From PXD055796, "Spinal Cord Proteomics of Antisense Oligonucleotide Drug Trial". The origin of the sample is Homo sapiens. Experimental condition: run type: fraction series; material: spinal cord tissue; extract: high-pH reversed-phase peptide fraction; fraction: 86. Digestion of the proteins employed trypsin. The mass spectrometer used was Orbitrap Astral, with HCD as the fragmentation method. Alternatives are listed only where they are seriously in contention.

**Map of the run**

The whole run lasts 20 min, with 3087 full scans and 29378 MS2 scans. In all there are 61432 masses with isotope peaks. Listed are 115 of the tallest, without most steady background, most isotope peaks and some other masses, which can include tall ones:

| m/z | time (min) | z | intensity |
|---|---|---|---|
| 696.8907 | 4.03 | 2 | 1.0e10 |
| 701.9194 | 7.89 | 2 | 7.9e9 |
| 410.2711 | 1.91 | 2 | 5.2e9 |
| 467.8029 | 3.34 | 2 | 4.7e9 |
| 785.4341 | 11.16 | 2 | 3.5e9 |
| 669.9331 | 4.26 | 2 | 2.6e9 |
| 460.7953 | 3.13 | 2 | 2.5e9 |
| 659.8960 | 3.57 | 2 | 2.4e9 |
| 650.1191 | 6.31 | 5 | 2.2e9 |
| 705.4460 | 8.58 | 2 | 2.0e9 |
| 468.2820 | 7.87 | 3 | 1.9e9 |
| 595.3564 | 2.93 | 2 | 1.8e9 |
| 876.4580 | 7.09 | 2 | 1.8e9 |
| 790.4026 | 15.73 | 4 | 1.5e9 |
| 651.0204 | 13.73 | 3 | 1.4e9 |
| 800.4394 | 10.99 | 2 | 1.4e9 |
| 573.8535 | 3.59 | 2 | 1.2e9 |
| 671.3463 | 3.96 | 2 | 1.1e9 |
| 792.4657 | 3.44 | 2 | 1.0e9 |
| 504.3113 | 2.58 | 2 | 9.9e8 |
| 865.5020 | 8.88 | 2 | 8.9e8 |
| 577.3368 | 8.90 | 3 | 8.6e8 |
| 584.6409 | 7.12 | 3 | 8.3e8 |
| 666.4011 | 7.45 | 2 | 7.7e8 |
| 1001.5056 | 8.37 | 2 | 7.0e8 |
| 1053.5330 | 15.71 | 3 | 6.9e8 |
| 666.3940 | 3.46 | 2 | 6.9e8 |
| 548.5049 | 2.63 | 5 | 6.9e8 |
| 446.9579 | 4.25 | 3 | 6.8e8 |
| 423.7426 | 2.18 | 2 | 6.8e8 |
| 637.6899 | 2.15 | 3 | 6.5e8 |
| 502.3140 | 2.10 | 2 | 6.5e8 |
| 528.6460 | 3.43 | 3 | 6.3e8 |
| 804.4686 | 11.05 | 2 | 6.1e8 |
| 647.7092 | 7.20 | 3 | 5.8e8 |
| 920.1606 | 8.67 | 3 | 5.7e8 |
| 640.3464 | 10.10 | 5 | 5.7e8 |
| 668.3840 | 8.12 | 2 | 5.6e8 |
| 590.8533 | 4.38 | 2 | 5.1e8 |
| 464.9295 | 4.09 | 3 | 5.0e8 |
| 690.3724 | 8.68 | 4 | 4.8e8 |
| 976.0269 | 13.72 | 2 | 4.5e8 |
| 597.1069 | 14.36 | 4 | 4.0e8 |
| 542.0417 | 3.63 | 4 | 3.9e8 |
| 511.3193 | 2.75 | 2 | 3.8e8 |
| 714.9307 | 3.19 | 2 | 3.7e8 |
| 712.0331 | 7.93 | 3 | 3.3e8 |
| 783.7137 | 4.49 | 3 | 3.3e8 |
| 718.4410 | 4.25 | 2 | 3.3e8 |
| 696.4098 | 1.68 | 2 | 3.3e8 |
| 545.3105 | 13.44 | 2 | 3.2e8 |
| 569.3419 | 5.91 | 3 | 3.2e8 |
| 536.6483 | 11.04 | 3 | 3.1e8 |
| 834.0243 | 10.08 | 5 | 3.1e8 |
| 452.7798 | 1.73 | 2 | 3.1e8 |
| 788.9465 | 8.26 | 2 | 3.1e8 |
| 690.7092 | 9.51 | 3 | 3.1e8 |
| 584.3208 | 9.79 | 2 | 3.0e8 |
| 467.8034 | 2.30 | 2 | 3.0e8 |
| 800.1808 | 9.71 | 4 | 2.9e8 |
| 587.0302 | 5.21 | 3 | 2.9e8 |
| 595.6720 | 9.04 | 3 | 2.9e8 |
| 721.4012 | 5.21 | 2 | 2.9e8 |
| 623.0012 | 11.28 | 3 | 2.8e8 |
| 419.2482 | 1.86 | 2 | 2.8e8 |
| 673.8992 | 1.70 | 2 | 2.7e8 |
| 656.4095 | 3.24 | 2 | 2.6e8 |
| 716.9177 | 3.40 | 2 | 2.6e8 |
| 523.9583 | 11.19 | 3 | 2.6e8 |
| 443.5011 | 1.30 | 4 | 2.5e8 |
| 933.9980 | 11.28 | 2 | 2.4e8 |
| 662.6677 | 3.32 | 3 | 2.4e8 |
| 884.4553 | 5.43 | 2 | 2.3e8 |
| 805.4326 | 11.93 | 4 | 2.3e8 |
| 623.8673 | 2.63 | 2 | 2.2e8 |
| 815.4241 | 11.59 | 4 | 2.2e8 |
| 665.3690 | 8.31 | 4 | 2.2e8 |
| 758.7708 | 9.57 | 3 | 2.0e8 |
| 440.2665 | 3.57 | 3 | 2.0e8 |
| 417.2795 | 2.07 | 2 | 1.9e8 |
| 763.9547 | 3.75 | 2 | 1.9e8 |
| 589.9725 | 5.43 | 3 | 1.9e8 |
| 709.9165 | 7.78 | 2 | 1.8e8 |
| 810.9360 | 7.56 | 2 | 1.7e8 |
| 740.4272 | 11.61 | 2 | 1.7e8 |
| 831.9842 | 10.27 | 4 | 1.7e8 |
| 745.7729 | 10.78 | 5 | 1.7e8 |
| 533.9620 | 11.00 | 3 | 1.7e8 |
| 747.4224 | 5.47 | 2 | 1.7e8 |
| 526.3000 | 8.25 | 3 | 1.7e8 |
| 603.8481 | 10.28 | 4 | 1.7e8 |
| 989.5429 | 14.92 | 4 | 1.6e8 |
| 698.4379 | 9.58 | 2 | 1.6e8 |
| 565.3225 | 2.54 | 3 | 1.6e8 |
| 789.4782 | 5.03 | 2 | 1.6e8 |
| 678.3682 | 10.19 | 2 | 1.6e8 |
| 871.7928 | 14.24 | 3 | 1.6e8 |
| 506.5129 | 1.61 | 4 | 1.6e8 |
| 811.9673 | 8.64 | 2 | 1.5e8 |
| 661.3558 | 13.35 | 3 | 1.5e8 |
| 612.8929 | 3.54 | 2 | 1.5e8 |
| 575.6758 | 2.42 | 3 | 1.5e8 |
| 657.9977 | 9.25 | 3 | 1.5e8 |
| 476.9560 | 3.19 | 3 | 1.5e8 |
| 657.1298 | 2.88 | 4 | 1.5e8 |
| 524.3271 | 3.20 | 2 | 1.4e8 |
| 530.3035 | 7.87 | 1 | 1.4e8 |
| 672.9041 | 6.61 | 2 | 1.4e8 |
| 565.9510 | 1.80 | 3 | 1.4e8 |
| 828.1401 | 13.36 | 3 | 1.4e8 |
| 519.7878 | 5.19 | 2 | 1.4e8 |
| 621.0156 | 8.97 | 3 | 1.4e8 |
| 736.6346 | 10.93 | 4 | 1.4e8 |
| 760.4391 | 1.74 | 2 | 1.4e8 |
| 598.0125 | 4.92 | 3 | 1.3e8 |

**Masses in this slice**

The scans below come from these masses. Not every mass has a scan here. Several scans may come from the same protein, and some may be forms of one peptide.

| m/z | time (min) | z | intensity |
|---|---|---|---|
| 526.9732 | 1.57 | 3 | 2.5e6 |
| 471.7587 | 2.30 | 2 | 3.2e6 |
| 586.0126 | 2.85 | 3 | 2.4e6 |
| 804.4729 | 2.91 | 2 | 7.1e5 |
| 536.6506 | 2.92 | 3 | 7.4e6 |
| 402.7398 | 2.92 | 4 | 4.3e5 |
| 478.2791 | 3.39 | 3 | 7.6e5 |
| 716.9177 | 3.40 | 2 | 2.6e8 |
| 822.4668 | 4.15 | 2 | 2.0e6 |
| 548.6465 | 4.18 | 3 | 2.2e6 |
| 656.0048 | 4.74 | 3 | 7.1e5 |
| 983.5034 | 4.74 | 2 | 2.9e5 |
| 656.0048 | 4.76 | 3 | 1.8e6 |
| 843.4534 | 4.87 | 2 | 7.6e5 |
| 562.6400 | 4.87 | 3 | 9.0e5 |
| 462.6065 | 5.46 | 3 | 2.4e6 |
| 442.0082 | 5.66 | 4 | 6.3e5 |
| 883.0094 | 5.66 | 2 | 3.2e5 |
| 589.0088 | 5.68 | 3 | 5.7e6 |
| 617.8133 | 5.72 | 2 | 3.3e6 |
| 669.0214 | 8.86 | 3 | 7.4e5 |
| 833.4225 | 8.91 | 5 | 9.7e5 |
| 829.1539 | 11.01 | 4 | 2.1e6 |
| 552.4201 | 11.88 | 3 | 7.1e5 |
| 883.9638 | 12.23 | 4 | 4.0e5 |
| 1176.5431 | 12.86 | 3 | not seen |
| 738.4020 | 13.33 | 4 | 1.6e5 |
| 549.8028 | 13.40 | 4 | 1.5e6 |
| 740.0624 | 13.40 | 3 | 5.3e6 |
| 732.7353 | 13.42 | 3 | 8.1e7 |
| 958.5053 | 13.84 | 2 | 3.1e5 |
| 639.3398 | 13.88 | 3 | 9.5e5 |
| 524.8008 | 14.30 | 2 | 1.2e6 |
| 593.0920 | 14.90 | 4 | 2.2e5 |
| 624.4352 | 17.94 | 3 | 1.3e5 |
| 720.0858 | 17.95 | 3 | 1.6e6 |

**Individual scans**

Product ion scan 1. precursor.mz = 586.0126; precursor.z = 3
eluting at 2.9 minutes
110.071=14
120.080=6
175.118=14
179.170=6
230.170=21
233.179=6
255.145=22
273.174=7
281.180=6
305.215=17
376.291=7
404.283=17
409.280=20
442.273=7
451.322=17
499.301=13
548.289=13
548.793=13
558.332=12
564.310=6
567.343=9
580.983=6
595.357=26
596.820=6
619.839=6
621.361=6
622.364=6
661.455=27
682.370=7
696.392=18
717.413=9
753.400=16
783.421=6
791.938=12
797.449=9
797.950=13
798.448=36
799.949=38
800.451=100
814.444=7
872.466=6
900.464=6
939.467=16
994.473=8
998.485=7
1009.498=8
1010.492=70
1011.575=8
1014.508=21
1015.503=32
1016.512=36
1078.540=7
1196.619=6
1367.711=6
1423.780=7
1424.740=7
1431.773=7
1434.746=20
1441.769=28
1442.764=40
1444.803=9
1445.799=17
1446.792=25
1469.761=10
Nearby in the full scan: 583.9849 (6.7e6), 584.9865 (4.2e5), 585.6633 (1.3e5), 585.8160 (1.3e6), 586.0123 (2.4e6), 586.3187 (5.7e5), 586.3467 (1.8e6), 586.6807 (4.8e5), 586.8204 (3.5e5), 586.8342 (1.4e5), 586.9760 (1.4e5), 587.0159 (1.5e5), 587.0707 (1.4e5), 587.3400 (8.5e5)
Sequence: (+304.21)-VYEQDRPLK(+304.21) [0.99]
Matched peaks:
451.322	y1
661.455	y3
409.280	y4²⁺
595.357	y7²⁺
404.283	b1
567.343	b2
696.392	b3
939.467	b5
548.289	b6²⁺
596.820	b7²⁺
1078.540	b6-NH3
376.291	a1
305.215	whole tag
548.793	b6²⁺ M+1

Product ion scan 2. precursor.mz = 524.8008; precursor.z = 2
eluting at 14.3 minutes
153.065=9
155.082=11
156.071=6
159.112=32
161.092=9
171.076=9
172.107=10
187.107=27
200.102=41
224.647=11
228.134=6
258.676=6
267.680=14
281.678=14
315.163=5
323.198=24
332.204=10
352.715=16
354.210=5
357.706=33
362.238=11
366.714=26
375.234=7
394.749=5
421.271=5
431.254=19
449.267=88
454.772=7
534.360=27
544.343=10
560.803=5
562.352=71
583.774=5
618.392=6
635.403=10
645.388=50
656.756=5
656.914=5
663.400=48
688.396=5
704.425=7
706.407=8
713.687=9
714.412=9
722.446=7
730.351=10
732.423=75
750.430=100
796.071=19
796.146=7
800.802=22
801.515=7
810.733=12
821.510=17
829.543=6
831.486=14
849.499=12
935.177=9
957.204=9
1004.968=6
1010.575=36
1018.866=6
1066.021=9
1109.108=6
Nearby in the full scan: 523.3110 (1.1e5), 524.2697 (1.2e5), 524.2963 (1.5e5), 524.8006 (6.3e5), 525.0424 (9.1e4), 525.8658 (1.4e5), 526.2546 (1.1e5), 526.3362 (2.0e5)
Sequence: none found

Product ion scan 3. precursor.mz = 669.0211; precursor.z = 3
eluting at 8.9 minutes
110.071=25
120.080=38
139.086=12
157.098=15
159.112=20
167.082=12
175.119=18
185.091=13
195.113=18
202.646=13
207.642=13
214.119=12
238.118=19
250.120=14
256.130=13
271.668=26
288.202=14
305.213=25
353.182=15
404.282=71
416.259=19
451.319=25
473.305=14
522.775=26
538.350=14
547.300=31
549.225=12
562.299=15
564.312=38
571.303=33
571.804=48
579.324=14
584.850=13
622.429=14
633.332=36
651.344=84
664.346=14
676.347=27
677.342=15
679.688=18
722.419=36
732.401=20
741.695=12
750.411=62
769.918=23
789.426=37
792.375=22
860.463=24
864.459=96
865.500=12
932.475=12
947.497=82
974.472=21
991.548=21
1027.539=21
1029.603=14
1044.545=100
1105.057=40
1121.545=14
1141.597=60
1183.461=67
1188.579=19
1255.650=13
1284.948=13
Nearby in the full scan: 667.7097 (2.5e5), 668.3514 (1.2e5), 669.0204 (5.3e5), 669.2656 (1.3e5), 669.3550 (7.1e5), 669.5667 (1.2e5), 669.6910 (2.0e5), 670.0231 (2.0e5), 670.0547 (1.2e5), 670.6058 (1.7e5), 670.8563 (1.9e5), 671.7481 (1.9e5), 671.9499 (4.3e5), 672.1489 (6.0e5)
Sequence: (+304.21)-VC(+57.02)SVNPPSAIEMQLR [0.99]
Matched peaks:
175.119	y1
288.202	y2
416.259	y3
547.300	y4
676.347	y5
789.426	y6
860.463	y7
947.497	y8
1044.545	y9
522.775	y9²⁺
1141.597	y10
571.303	y10²⁺
1255.650	y11
404.282	b1
564.312	b2
651.344	b3
750.411	b4
864.459	b5
562.299	y10-H2O²⁺
792.375	y14-H2O²⁺
633.332	b3-H2O
732.401	b4-H2O
722.419	a4
157.098	PS-CO internal
167.082	PS-H2O internal
185.091	PS internal
195.113	PP internal
214.119	VN internal
238.118	PSA-H2O internal
256.130	PSA internal
353.182	PPSA internal
305.213	whole tag

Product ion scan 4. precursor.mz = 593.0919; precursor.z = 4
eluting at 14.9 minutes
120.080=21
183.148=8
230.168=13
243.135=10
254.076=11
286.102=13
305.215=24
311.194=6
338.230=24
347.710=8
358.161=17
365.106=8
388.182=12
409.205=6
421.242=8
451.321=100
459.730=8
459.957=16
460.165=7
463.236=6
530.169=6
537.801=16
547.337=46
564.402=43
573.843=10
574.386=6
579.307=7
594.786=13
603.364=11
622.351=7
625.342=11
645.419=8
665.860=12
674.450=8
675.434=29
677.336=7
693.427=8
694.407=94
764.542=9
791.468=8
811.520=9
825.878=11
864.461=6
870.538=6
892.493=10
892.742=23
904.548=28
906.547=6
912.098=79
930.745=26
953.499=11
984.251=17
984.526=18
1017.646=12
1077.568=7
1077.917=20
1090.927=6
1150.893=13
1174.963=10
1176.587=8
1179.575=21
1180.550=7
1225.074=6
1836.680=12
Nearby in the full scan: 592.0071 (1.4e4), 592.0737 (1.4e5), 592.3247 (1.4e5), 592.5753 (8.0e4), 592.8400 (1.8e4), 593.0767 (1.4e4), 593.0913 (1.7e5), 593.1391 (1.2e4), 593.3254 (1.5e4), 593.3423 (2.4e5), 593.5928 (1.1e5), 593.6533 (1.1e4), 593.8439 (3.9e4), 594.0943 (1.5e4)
Sequence: (+304.21)-IEFPILEDSSELQLK(+304.21) [0.99]
Matched peaks:
451.321	y1
564.402	y2
547.337	b2
694.407	b3
791.468	b4
904.548	b5
1017.646	b6
674.450	y3-H2O
675.434	y3-NH3
358.161	LED internal
120.080	imm F
305.215	whole tag

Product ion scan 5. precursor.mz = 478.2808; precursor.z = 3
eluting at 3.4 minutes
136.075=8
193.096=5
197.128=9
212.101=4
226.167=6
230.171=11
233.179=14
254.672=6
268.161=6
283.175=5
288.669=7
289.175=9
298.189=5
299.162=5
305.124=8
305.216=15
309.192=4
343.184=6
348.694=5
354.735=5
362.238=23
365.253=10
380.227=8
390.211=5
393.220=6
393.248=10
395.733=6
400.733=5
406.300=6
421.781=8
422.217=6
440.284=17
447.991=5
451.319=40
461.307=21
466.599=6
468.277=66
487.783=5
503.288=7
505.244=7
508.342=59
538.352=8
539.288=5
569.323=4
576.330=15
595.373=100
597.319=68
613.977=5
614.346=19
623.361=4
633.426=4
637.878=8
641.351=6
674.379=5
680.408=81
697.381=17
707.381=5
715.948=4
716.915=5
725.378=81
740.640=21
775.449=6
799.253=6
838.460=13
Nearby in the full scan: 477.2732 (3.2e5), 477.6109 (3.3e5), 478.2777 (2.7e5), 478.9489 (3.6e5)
Sequence: (+304.21)-YEQLSGK(+304.21) [0.99]
Matched peaks:
451.319	y1
508.342	y2
254.672	y2²⁺
595.373	y3
298.189	y3²⁺
354.735	y4²⁺
468.277	b1
597.319	b2
725.378	b3
838.460	b4
440.284	a1
569.323	a2
697.381	a3
716.915	p²⁺
136.075	imm Y
305.216	whole tag

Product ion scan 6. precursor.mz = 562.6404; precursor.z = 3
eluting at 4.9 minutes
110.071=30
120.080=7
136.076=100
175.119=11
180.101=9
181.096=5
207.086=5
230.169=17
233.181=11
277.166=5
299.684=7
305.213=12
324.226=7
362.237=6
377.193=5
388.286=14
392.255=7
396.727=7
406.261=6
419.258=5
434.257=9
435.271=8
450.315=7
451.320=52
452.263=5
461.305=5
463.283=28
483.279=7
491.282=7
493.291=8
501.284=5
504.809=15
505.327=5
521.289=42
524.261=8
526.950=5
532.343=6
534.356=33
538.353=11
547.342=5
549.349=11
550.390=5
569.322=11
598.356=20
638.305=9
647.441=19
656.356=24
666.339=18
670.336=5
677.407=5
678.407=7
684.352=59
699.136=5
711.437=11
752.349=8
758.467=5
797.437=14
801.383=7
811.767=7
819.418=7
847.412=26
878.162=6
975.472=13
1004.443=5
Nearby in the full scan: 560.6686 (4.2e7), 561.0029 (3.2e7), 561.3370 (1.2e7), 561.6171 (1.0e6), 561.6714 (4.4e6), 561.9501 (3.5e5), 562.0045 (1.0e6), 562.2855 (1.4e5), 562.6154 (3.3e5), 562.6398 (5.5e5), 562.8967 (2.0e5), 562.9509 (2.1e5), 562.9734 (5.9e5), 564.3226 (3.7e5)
Sequence: (+304.21)-ESYYQLM(+15.99)K(+304.21) [0.99]
Matched peaks:
451.320	y1
598.356	y2
299.684	y2²⁺
711.437	y3
434.257	b1
521.289	b2
684.352	b3
847.412	b4
975.472	b5
534.356	y2-CH4SO
647.441	y3-CH4SO
666.339	b3-H2O
406.261	a1
493.291	a2
656.356	a3
819.418	a4
136.076	imm Y
305.213	whole tag

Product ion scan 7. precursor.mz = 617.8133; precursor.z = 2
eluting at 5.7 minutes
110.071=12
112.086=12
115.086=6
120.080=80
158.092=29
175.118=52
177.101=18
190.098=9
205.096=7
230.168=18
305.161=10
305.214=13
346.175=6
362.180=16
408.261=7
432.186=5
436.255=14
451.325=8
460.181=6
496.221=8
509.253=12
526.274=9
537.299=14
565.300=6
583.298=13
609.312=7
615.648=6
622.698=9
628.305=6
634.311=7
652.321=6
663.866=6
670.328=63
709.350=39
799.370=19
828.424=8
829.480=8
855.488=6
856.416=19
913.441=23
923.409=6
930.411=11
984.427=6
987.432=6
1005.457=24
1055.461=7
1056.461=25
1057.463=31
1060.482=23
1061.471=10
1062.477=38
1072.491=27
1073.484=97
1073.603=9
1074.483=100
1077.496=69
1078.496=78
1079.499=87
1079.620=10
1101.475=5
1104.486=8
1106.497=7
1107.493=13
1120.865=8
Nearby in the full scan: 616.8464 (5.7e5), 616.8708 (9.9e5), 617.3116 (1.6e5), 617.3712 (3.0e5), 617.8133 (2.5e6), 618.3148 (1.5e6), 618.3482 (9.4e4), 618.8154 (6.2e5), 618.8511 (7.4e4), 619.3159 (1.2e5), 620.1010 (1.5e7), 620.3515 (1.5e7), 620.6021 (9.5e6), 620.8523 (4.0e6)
Sequence: (+304.21)-MESGFGFR [0.99]
Matched peaks:
175.118	y1
526.274	y4
583.298	y5
670.328	y6
799.370	y7
436.255	b1
565.300	b2
652.321	b3
709.350	b4
856.416	b5
913.441	b6
158.092	y1-NH3
305.161	y2-NH3
362.180	y3-NH3
509.253	y4-NH3
634.311	b3-H2O
408.261	a1
537.299	a2
828.424	a5
112.086	imm R-NH3
120.080	imm F
305.214	whole tag

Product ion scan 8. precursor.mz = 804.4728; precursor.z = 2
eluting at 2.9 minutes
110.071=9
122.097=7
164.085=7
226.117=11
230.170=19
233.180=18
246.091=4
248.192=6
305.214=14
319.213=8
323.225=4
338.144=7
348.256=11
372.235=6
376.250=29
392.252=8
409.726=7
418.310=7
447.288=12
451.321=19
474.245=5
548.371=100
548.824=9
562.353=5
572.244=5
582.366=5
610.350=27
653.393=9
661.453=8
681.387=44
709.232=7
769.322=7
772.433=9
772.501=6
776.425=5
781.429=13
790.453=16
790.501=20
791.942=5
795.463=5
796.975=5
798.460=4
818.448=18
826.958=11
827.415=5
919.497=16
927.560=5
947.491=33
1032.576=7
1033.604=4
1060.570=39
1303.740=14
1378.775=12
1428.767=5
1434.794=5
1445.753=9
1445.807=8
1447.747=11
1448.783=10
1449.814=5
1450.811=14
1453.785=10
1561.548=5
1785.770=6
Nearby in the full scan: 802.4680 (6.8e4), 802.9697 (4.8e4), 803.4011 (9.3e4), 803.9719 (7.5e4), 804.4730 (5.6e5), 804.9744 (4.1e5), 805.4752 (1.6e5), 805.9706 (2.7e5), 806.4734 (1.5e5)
Sequence: (+304.21)-AAYAHELPK(+304.21) [0.99]
Matched peaks:
451.321	y1
548.371	y2
661.453	y3
790.501	y4
927.560	y5
376.250	b1
447.288	b2
610.350	b3
681.387	b4
818.448	b5
409.726	b5²⁺
947.491	b6
474.245	b6²⁺
1060.570	b7
348.256	a1
653.393	a4
790.453	a5
919.497	a6
1032.576	a7
795.463	p-H2O²⁺
338.144	AHE internal
110.071	imm H
305.214	whole tag

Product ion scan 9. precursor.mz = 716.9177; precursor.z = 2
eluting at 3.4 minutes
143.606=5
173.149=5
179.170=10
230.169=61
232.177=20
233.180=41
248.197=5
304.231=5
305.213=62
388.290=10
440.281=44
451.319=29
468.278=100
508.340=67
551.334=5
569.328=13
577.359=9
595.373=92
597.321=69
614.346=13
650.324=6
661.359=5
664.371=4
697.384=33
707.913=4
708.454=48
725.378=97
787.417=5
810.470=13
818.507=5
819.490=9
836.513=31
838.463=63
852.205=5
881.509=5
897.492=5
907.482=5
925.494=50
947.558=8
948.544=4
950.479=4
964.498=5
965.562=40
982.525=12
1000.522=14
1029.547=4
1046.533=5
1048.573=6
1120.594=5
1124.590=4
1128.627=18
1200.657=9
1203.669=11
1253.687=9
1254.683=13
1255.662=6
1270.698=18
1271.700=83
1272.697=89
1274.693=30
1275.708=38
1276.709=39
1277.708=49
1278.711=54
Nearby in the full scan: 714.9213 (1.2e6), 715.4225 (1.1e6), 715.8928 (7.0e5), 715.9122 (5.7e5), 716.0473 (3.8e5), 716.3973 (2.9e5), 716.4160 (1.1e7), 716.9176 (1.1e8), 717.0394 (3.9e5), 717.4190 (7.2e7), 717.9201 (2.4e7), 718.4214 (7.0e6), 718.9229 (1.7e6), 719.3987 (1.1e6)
Same neutral mass as scan 5, in a different charge state and at about the same time. Recurring here: that scan's b1, b2, b3, b4, y1, y2 and y3.
Sequence: (+304.21)-YEQLSGK(+304.21) [0.99]
Matched peaks:
451.319	y1
508.340	y2
595.373	y3
708.454	y4
836.513	y5
965.562	y6
468.278	b1
597.321	b2
725.378	b3
838.463	b4
925.494	b5
577.359	y3-H2O
818.507	y5-H2O
819.490	y5-NH3
907.482	b5-H2O
964.498	b6-H2O
440.281	a1
569.328	a2
697.384	a3
810.470	a4
707.913	p-H2O²⁺
305.213	whole tag

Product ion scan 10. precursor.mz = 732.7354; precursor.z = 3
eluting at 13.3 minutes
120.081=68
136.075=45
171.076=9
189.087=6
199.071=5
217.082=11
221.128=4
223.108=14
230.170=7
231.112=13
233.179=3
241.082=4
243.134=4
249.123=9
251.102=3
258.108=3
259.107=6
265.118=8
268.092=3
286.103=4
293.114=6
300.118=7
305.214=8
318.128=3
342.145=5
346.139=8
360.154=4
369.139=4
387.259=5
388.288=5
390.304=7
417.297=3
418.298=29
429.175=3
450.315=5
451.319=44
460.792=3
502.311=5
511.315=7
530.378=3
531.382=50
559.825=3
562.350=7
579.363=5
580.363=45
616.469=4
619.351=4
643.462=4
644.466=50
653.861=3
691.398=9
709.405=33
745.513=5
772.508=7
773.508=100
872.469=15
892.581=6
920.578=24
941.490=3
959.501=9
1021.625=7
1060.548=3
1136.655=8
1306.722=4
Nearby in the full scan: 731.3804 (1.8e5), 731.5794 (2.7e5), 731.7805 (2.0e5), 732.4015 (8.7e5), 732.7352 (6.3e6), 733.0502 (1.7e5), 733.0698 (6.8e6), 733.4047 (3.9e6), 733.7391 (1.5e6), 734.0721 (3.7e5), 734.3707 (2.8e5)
Sequence: (+304.21)-LLLEFTDTSYEEK(+304.21) [0.99]
Matched peaks:
451.319	y1
580.363	y2
709.405	y3
872.469	y4
959.501	y5
1060.548	y6
418.298	b1
531.382	b2
644.466	b3
773.508	b4
920.578	b5
1021.625	b6
1136.655	b7
562.350	y2-H2O
691.398	y3-H2O
941.490	y5-H2O
1306.722	b9-H2O
390.304	a1
616.469	a3
745.513	a4
892.581	a5
171.076	TS-H2O internal
189.087	TS internal
199.071	TD-H2O internal
217.082	TD internal
221.128	FT-CO internal
223.108	SY-CO internal
231.112	FT-H2O internal
243.134	LE internal
249.123	FT internal
251.102	SY internal
265.118	YE-CO internal
293.114	YE internal
300.118	TDT-H2O internal
318.128	TDT internal
120.081	imm F
136.075	imm Y
305.214	whole tag

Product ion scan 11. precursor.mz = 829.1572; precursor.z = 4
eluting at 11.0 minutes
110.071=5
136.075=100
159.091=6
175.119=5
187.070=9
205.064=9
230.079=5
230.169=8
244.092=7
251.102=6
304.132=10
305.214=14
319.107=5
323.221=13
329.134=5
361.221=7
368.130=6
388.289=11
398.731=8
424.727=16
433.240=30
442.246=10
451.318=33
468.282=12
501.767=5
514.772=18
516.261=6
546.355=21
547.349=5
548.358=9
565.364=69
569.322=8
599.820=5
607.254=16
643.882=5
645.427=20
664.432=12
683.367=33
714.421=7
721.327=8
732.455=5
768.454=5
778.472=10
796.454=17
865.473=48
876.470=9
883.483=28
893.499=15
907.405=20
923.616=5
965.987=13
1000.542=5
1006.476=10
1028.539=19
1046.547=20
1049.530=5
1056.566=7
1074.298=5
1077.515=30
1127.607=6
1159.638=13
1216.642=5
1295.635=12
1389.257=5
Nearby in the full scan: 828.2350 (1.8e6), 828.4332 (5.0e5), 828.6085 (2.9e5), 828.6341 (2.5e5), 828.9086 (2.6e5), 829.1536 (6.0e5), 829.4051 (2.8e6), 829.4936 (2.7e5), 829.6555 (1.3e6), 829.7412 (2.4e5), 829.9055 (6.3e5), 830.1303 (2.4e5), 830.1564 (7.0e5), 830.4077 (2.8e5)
Sequence: (+304.21)-YTNLSYIGEGAYGM(+15.99)VC(+57.02)SAYDNVNK(+304.21) [0.99]
Matched peaks:
451.318	y1
565.364	y2
664.432	y3
778.472	y4
893.499	y5
1056.566	y6
1127.607	y7
468.282	b1
569.322	b2
683.367	b3
796.454	b4
883.483	b5
1046.547	b6
1159.638	b7
1216.642	b8
547.349	y2-H2O
876.470	y5-NH3
865.473	b5-H2O
1028.539	b6-H2O
768.454	a4
187.070	GE internal
205.064	GM(+15.99) internal
230.079	DN internal
244.092	GEG internal
251.102	SY internal
304.132	GM(+15.99)V internal
319.107	C(+57.02)SA internal
368.130	YGM(+15.99) internal
136.075	imm Y
305.214	whole tag

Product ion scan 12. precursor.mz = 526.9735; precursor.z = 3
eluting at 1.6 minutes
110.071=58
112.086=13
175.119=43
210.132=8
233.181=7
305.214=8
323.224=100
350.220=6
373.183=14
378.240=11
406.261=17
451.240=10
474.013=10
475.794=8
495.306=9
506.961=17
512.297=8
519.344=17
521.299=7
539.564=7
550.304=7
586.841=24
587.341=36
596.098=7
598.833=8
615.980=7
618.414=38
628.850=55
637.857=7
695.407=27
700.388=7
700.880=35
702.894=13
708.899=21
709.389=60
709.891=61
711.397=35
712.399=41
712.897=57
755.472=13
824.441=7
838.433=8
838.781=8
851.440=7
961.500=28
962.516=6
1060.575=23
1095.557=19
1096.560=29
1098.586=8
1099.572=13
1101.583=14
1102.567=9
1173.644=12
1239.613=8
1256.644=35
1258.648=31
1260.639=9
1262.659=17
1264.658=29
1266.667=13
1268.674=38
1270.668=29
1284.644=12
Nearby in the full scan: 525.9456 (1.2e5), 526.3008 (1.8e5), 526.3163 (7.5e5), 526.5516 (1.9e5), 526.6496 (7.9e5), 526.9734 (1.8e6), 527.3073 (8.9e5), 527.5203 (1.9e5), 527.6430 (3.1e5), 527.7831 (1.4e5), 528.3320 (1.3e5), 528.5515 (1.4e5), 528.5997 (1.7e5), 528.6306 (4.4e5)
Sequence: no reliable match

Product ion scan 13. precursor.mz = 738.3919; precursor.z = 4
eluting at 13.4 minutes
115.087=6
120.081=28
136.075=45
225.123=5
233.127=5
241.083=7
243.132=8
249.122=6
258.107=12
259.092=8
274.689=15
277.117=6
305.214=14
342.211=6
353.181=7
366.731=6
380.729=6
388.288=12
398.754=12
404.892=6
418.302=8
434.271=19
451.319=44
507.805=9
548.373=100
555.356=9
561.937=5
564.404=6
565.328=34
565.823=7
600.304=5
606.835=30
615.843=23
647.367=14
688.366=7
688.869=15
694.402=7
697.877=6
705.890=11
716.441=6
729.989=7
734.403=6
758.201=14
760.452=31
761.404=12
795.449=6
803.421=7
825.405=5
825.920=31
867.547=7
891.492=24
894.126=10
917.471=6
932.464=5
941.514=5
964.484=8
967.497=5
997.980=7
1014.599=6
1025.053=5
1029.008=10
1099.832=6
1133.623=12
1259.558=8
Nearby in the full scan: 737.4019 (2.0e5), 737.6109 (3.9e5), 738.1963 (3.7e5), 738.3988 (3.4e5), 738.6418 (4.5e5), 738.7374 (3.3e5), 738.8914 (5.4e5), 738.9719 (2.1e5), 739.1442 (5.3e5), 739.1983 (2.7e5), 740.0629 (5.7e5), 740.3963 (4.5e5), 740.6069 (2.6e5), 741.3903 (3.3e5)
Sequence: (+304.21)-LHQLAFDTYQEFEEAYIPK(+304.21) [0.99]
Matched peaks:
451.319	y1
548.373	y2
274.689	y2²⁺
418.302	b1
555.356	b2
342.211	b3²⁺
398.754	b4²⁺
434.271	b5²⁺
1014.599	b6
507.805	b6²⁺
615.843	b8²⁺
761.404	b10²⁺
825.920	b11²⁺
606.835	b8-H2O²⁺
688.366	b9-H2O²⁺
688.869	b9-NH3²⁺
241.083	EE-H2O internal
249.122	EF-CO internal
258.107	QE internal
259.092	EE internal
277.117	EF internal
120.081	imm F
136.075	imm Y
305.214	whole tag

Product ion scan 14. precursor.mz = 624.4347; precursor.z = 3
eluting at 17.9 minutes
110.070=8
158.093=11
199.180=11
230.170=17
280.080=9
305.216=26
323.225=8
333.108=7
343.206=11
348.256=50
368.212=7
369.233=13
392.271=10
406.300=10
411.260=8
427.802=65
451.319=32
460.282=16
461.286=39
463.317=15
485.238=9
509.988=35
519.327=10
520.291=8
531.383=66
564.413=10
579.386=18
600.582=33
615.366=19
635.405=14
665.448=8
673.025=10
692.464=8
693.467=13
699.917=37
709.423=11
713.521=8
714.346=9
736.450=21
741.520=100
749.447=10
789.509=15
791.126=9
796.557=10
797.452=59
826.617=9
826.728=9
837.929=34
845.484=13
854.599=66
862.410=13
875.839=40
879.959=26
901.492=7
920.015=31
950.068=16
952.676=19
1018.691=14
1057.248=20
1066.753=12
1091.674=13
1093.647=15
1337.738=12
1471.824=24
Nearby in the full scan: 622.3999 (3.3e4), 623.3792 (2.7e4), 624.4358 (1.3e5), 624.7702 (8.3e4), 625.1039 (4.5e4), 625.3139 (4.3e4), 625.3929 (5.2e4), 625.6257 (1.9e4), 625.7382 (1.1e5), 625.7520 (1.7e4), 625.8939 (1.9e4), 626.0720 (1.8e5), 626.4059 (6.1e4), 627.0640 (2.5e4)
Sequence: (+304.21)-LIPIIVLLLQK(+304.21) [0.98]
Matched peaks:
451.319	y1
579.386	y2
692.464	y3
531.383	b2
741.520	b4
854.599	b5
1066.753	b7
713.521	a4
305.216	whole tag

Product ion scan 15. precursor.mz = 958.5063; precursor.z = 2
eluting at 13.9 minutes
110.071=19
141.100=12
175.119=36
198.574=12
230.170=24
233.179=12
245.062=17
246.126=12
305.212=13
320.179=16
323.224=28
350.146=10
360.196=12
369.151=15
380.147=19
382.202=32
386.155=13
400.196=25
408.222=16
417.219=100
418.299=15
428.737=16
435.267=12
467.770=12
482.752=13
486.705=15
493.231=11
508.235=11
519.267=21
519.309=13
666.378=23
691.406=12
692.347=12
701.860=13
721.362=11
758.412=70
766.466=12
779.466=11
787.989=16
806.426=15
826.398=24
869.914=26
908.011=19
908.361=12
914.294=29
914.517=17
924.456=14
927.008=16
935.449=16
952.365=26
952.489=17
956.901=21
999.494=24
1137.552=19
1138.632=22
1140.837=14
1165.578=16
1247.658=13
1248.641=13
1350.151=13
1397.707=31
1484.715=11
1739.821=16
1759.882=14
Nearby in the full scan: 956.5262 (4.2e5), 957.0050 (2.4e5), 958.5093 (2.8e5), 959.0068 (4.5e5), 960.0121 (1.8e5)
Sequence: (+304.21)-VDFLTYDILDQNR [0.99]
Matched peaks:
175.119	y1
417.219	y3
758.412	y6
1137.552	y9
1397.707	y11
519.309	b2
666.378	b3
779.466	b4
400.196	y3-NH3
380.147	TYD internal
493.231	LTYD internal
305.212	whole tag

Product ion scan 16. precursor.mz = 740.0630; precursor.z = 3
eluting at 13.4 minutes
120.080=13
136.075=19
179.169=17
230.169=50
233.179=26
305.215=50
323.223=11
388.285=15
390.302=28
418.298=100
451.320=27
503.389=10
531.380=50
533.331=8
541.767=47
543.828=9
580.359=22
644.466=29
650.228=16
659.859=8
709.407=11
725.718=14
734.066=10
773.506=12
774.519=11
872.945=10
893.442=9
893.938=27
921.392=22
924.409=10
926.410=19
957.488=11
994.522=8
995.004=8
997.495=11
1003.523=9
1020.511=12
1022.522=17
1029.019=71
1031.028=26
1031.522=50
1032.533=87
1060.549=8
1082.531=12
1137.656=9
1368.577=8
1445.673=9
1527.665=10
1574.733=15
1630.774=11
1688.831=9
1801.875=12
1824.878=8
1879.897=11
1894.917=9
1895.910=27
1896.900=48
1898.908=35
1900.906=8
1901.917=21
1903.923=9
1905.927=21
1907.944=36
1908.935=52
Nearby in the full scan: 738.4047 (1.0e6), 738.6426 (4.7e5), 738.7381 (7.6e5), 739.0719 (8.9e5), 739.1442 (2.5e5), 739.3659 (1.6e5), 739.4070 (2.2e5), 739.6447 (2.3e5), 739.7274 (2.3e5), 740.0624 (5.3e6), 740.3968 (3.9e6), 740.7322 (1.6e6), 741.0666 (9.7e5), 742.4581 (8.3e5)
Relative to scan 10, the neutral mass is about 21.98 Da heavier. The peaks in common include scan 10's b1, b2, b3, b4, y1 and y2. Shifted by that mass: scan 10's y6 to 1082.531.
Sequence: (+304.21)-LLLEFTDTSYEEK(+304.21) with a sodium ion in place of a proton (+21.982 Da) (unlocalised) [0.90]
Matched peaks:
451.320	y1
580.359	y2
1082.531	y6
541.767	y6²⁺
1445.673	y9
1574.733	y10
418.298	b1
531.380	b2
644.466	b3
773.506	b4
390.302	a1
503.389	a2
734.066	p-H2O³⁺
120.080	imm F
136.075	imm Y
305.215	whole tag

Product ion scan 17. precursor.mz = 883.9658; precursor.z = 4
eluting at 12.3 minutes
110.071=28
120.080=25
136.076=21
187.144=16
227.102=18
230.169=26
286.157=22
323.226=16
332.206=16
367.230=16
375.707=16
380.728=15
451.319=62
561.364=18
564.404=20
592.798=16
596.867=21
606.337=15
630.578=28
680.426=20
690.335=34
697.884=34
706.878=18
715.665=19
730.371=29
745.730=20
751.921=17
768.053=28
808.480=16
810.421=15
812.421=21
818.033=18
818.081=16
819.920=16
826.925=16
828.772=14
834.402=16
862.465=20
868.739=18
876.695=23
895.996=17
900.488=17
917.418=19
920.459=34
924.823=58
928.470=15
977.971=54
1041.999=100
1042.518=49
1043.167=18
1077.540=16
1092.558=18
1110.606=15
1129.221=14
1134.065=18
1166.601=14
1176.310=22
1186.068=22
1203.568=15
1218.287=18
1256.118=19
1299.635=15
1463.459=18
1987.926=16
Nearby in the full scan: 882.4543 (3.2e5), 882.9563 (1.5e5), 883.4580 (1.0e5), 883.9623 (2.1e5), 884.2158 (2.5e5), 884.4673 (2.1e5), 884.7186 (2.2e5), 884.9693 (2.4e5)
Sequence: (+304.21)-YFDLGLPNRDQTDDQVTIDSALATQK(+304.21) [0.90]
Matched peaks:
451.319	y1
680.426	y3
730.371	b3
900.488	b5
1110.606	b7
812.421	b11²⁺
920.459	b13²⁺
977.971	b14²⁺
1041.999	b15²⁺
1256.118	b19²⁺
1299.635	b20²⁺
561.364	y2-H2O
332.206	y3-NH3²⁺
367.230	y4-H2O²⁺
120.080	imm F
136.076	imm Y

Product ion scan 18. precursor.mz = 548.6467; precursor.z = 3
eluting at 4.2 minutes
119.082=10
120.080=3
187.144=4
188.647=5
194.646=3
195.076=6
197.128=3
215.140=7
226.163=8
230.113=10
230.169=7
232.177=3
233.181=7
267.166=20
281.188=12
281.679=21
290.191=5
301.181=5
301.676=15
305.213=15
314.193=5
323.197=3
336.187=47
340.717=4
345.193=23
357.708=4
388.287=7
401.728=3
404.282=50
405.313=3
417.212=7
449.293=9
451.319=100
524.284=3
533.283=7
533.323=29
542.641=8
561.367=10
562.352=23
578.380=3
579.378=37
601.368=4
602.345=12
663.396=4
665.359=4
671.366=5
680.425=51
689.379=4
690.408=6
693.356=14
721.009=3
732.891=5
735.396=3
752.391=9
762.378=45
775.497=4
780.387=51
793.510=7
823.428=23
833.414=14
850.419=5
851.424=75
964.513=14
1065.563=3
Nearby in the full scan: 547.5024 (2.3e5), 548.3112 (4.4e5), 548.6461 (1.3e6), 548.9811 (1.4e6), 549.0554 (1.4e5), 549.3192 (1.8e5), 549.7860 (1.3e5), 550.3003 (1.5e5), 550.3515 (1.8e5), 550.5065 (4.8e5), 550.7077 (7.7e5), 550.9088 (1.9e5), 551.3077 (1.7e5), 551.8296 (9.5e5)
Sequence: (+304.21)-VEC(+57.02)SALTQK(+304.21) [0.99]
Matched peaks:
451.319	y1
226.163	y1²⁺
579.378	y2
290.191	y2²⁺
680.425	y3
340.717	y3²⁺
793.510	y4
404.282	b1
533.323	b2
693.356	b3
780.387	b4
851.424	b5
964.513	b6
1065.563	b7
561.367	y2-H2O
562.352	y2-NH3
281.679	y2-NH3²⁺
663.396	y3-NH3
775.497	y4-H2O
762.378	b4-H2O
833.414	b5-H2O
665.359	a3
752.391	a4
823.428	a5
542.641	p-H2O³⁺
187.144	LT-CO internal
197.128	LT-H2O internal
215.140	LT internal
230.113	TQ internal
305.213	whole tag

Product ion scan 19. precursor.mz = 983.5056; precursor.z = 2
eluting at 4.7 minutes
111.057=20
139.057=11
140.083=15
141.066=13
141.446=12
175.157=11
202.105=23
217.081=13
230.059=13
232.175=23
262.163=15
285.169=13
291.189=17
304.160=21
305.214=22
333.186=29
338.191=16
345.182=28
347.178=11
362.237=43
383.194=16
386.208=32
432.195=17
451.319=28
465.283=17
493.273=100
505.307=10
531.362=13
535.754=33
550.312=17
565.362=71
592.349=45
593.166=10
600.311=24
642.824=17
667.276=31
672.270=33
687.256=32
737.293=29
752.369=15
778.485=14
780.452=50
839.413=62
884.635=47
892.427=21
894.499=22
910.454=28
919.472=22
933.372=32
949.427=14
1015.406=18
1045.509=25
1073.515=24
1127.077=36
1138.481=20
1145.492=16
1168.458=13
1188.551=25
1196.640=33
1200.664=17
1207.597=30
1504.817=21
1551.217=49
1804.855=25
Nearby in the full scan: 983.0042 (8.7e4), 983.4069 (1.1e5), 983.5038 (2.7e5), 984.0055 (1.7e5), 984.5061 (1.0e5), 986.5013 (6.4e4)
Against scan 11, this peptide measures about 1347.60 Da lighter. Shared peaks include scan 11's y1, y2 and y4.
Sequence: (+304.21)-GMVC(+57.02)SAYDNVNK(+304.21) [0.99]
Matched peaks:
451.319	y1
565.362	y2
778.485	y4
362.237	b1
493.273	b2
592.349	b3
752.369	b4
839.413	b5
910.454	b6
1073.515	b7
1188.551	b8
1196.640	y8-H2O
892.427	b6-H2O
465.283	a2
305.214	whole tag

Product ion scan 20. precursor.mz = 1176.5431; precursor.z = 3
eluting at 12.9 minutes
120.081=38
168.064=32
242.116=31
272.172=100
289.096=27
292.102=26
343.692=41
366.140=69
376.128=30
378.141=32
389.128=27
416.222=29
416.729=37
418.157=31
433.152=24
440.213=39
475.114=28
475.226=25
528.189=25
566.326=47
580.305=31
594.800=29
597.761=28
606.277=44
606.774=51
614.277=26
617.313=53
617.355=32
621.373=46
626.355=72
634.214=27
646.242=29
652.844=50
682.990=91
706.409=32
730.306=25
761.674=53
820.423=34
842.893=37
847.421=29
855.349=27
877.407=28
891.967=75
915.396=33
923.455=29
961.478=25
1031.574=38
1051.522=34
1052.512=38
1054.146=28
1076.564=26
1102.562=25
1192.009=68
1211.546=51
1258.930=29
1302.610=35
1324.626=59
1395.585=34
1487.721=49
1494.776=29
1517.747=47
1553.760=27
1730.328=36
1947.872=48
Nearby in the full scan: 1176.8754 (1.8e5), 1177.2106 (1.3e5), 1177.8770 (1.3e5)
Sequence: (+304.21)-GVSSC(+57.02)QQC(+57.02)LAVSPMC(+57.02)AWC(+57.02)SDEALPLGSPR [0.90]
Matched peaks:
272.172	y2
416.222	y4
626.355	y6
1487.721	y13
923.455	b6
1051.522	b7
1211.546	b8
1324.626	b9
617.355	b4-H2O

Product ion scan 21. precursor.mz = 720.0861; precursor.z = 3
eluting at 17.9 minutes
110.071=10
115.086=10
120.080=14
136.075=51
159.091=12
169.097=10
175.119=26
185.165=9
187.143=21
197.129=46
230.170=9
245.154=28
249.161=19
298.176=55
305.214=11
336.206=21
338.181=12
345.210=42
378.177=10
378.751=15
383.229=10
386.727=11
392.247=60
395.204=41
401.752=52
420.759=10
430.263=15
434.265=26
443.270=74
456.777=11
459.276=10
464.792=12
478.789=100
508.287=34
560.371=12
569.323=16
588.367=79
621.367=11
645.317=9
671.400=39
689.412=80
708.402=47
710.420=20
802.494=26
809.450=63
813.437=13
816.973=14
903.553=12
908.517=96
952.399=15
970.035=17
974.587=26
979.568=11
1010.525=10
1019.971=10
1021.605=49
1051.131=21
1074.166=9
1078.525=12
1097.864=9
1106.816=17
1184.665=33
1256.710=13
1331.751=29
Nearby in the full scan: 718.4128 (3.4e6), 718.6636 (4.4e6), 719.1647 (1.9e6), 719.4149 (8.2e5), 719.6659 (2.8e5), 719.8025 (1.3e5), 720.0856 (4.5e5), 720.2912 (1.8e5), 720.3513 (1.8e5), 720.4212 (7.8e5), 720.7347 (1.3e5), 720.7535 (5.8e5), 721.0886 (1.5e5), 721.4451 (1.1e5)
Sequence: (+304.21)-SPVTLTAYIVTSLLGYR [0.99]
Matched peaks:
175.119	y1
338.181	y2
395.204	y3
508.287	y4
621.367	y5
708.402	y6
809.450	y7
908.517	y8
1021.605	y9
1184.665	y10
392.247	b1
588.367	b3
689.412	b4
802.494	b5
903.553	b6
974.587	b7
378.177	y3-NH3
671.400	b4-H2O
560.371	a3
197.129	PV internal
298.176	PVT internal
136.075	imm Y
305.214	whole tag

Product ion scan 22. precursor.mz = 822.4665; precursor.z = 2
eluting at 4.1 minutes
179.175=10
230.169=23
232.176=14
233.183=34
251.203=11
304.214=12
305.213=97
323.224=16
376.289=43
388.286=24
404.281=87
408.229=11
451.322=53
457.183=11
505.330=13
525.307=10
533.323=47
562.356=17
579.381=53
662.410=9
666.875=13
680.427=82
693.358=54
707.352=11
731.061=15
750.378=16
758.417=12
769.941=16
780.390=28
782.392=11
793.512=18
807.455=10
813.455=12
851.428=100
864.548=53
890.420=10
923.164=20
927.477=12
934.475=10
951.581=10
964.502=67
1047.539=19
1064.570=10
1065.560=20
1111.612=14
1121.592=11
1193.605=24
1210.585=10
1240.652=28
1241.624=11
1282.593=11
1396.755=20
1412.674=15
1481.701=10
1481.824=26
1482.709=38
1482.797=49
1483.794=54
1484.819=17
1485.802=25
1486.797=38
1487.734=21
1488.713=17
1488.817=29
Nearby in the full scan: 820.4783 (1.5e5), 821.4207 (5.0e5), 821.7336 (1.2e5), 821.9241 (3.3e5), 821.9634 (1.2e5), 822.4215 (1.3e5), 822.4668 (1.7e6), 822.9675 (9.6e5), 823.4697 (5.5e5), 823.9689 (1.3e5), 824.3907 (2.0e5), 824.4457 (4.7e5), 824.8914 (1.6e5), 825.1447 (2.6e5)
Same neutral mass as scan 18, in a different charge state and at about the same time. The peaks in common include that scan's b4, b5, b6, b7, y1, y2, y3 and y4.
Sequence: (+304.21)-VEC(+57.02)SALTQK(+304.21) [0.99]
Matched peaks:
451.322	y1
579.381	y2
680.427	y3
793.512	y4
864.548	y5
951.581	y6
1111.612	y7
1240.652	y8
404.281	b1
533.323	b2
693.358	b3
780.390	b4
851.428	b5
964.502	b6
1065.560	b7
1193.605	b8
562.356	y2-NH3
662.410	y3-H2O
1047.539	b7-H2O
376.289	a1
505.330	a2
813.455	p-H2O²⁺
305.213	whole tag

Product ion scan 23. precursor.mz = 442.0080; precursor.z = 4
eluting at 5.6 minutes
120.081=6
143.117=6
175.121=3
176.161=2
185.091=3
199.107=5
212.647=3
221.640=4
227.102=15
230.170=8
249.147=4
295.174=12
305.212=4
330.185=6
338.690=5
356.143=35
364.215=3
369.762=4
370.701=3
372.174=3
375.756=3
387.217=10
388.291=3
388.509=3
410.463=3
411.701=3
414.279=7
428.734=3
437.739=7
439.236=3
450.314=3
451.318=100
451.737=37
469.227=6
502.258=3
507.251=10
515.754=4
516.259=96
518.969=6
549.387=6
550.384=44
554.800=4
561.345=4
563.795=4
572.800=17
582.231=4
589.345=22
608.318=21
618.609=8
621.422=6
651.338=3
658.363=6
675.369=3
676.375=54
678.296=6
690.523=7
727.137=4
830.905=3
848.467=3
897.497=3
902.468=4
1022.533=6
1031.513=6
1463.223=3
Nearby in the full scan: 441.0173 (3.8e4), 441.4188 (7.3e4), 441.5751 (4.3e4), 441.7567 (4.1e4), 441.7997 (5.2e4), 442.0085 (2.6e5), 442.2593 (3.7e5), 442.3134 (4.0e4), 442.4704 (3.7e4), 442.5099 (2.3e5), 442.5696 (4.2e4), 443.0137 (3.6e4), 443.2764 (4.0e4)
Sequence: (+304.21)-HFSPEEIAVK(+304.21) [0.99]
Matched peaks:
451.318	y1
550.384	y2
621.422	y3
221.640	b1²⁺
589.345	b2
295.174	b2²⁺
676.375	b3
338.690	b3²⁺
387.217	b4²⁺
902.468	b5
451.737	b5²⁺
1031.513	b6
516.259	b6²⁺
572.800	b7²⁺
608.318	b8²⁺
658.363	b3-H2O
507.251	b6-H2O²⁺
563.795	b7-H2O²⁺
414.279	a1
561.345	a2
185.091	SP internal
199.107	PE-CO internal
227.102	PE internal
356.143	PEE internal
372.174	EEI internal
469.227	PEEI internal
120.081	imm F
305.212	whole tag

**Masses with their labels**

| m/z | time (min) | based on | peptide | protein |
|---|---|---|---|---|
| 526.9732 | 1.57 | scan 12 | unknown | - |
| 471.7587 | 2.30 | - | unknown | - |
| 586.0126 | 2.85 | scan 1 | (+304.21)-VYEQDRPLK(+304.21) | PEBP1 |
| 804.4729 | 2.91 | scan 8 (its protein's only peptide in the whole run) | (+304.21)-AAYAHELPK(+304.21) | RPL5 (rests on one peptide) |
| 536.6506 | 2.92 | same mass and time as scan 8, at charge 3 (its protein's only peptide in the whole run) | (+304.21)-AAYAHELPK(+304.21) | RPL5 (rests on one peptide) |
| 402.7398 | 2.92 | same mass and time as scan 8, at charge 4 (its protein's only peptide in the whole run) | (+304.21)-AAYAHELPK(+304.21) | RPL5 (rests on one peptide) |
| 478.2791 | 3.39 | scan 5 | (+304.21)-YEQLSGK(+304.21) | PEBP1 |
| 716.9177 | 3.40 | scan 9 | (+304.21)-YEQLSGK(+304.21) | PEBP1 |
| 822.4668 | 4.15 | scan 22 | (+304.21)-VEC(+57.02)SALTQK(+304.21) | CDC42 (or a close relative) |
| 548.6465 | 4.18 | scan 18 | (+304.21)-VEC(+57.02)SALTQK(+304.21) | CDC42 (or a close relative) |
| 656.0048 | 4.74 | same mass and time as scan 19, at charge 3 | (+304.21)-GMVC(+57.02)SAYDNVNK(+304.21) | MAPK1 |
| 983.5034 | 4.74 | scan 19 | (+304.21)-GMVC(+57.02)SAYDNVNK(+304.21) | MAPK1 |
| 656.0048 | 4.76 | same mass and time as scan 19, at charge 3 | (+304.21)-GMVC(+57.02)SAYDNVNK(+304.21) | MAPK1 |
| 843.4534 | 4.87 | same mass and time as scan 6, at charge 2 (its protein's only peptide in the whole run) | (+304.21)-ESYYQLM(+15.99)K(+304.21) | SRM (rests on one peptide) |
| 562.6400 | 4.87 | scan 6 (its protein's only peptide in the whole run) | (+304.21)-ESYYQLM(+15.99)K(+304.21) | SRM (rests on one peptide) |
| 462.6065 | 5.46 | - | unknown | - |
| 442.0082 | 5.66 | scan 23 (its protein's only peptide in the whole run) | (+304.21)-HFSPEEIAVK(+304.21) | HSPB6 (rests on one peptide) |
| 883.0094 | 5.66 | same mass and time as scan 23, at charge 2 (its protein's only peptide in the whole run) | (+304.21)-HFSPEEIAVK(+304.21) | HSPB6 (rests on one peptide) |
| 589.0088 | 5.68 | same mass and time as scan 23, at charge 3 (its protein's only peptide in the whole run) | (+304.21)-HFSPEEIAVK(+304.21) | HSPB6 (rests on one peptide) |
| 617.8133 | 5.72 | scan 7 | (+304.21)-MESGFGFR | MAGI2 |
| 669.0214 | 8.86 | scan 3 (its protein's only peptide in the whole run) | (+304.21)-VC(+57.02)SVNPPSAIEMQLR | ITPRID2 (rests on one peptide) |
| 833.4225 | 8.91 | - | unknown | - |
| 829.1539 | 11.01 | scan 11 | (+304.21)-YTNLSYIGEGAYGM(+15.99)VC(+57.02)SAYDNVNK(+304.21) | MAPK1 |
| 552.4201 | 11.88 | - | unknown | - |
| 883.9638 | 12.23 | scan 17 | (+304.21)-YFDLGLPNRDQTDDQVTIDSALATQK(+304.21) | IDH2 |
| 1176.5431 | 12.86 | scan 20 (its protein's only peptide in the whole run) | (+304.21)-GVSSC(+57.02)QQC(+57.02)LAVSPMC(+57.02)AWC(+57.02)SDEALPLGSPR | ITGB3 (rests on one peptide) |
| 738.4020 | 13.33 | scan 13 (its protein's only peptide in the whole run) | (+304.21)-LHQLAFDTYQEFEEAYIPK(+304.21) | GH1 (rests on one peptide) |
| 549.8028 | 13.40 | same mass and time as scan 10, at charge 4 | (+304.21)-LLLEFTDTSYEEK(+304.21) | GSTM3 |
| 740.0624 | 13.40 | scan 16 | (+304.21)-LLLEFTDTSYEEK(+304.21) with a sodium ion in place of a proton (+21.982 Da); the site is not settled | GSTM3 |
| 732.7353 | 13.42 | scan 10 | (+304.21)-LLLEFTDTSYEEK(+304.21) | GSTM3 |
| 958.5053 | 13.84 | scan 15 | (+304.21)-VDFLTYDILDQNR | GSTM3 |
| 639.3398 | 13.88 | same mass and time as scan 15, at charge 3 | (+304.21)-VDFLTYDILDQNR | GSTM3 |
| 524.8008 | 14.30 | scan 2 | unknown | - |
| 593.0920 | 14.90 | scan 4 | (+304.21)-IEFPILEDSSELQLK(+304.21) | CD109 |
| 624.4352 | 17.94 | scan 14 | (+304.21)-LIPIIVLLLQK(+304.21) | MYO1G |
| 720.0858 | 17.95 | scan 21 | (+304.21)-SPVTLTAYIVTSLLGYR | CD109 |

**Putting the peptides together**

- Scans 1, 5 and 9: 2 peptides of Phosphatidylethanolamine-binding protein 1 (PEBP1, P30086). These scans cover residues 124-132 and 181-187 of its 187 residues.
- Scans 4 and 21: 2 peptides of CD109 antigen (CD109, Q6YHK3). These scans cover residues 430-444 and 1044-1060 of its 1445 residues.
- Scans 10, 15 and 16: 2 peptides of Glutathione S-transferase Mu 3 (GSTM3, P21266). These scans cover residues 23-35 and 160-172 of its 225 residues.
- Scans 11 and 19: 2 peptides of Mitogen-activated protein kinase 1 (MAPK1, P28482). These scans cover residues 25-48 of its 360 residues.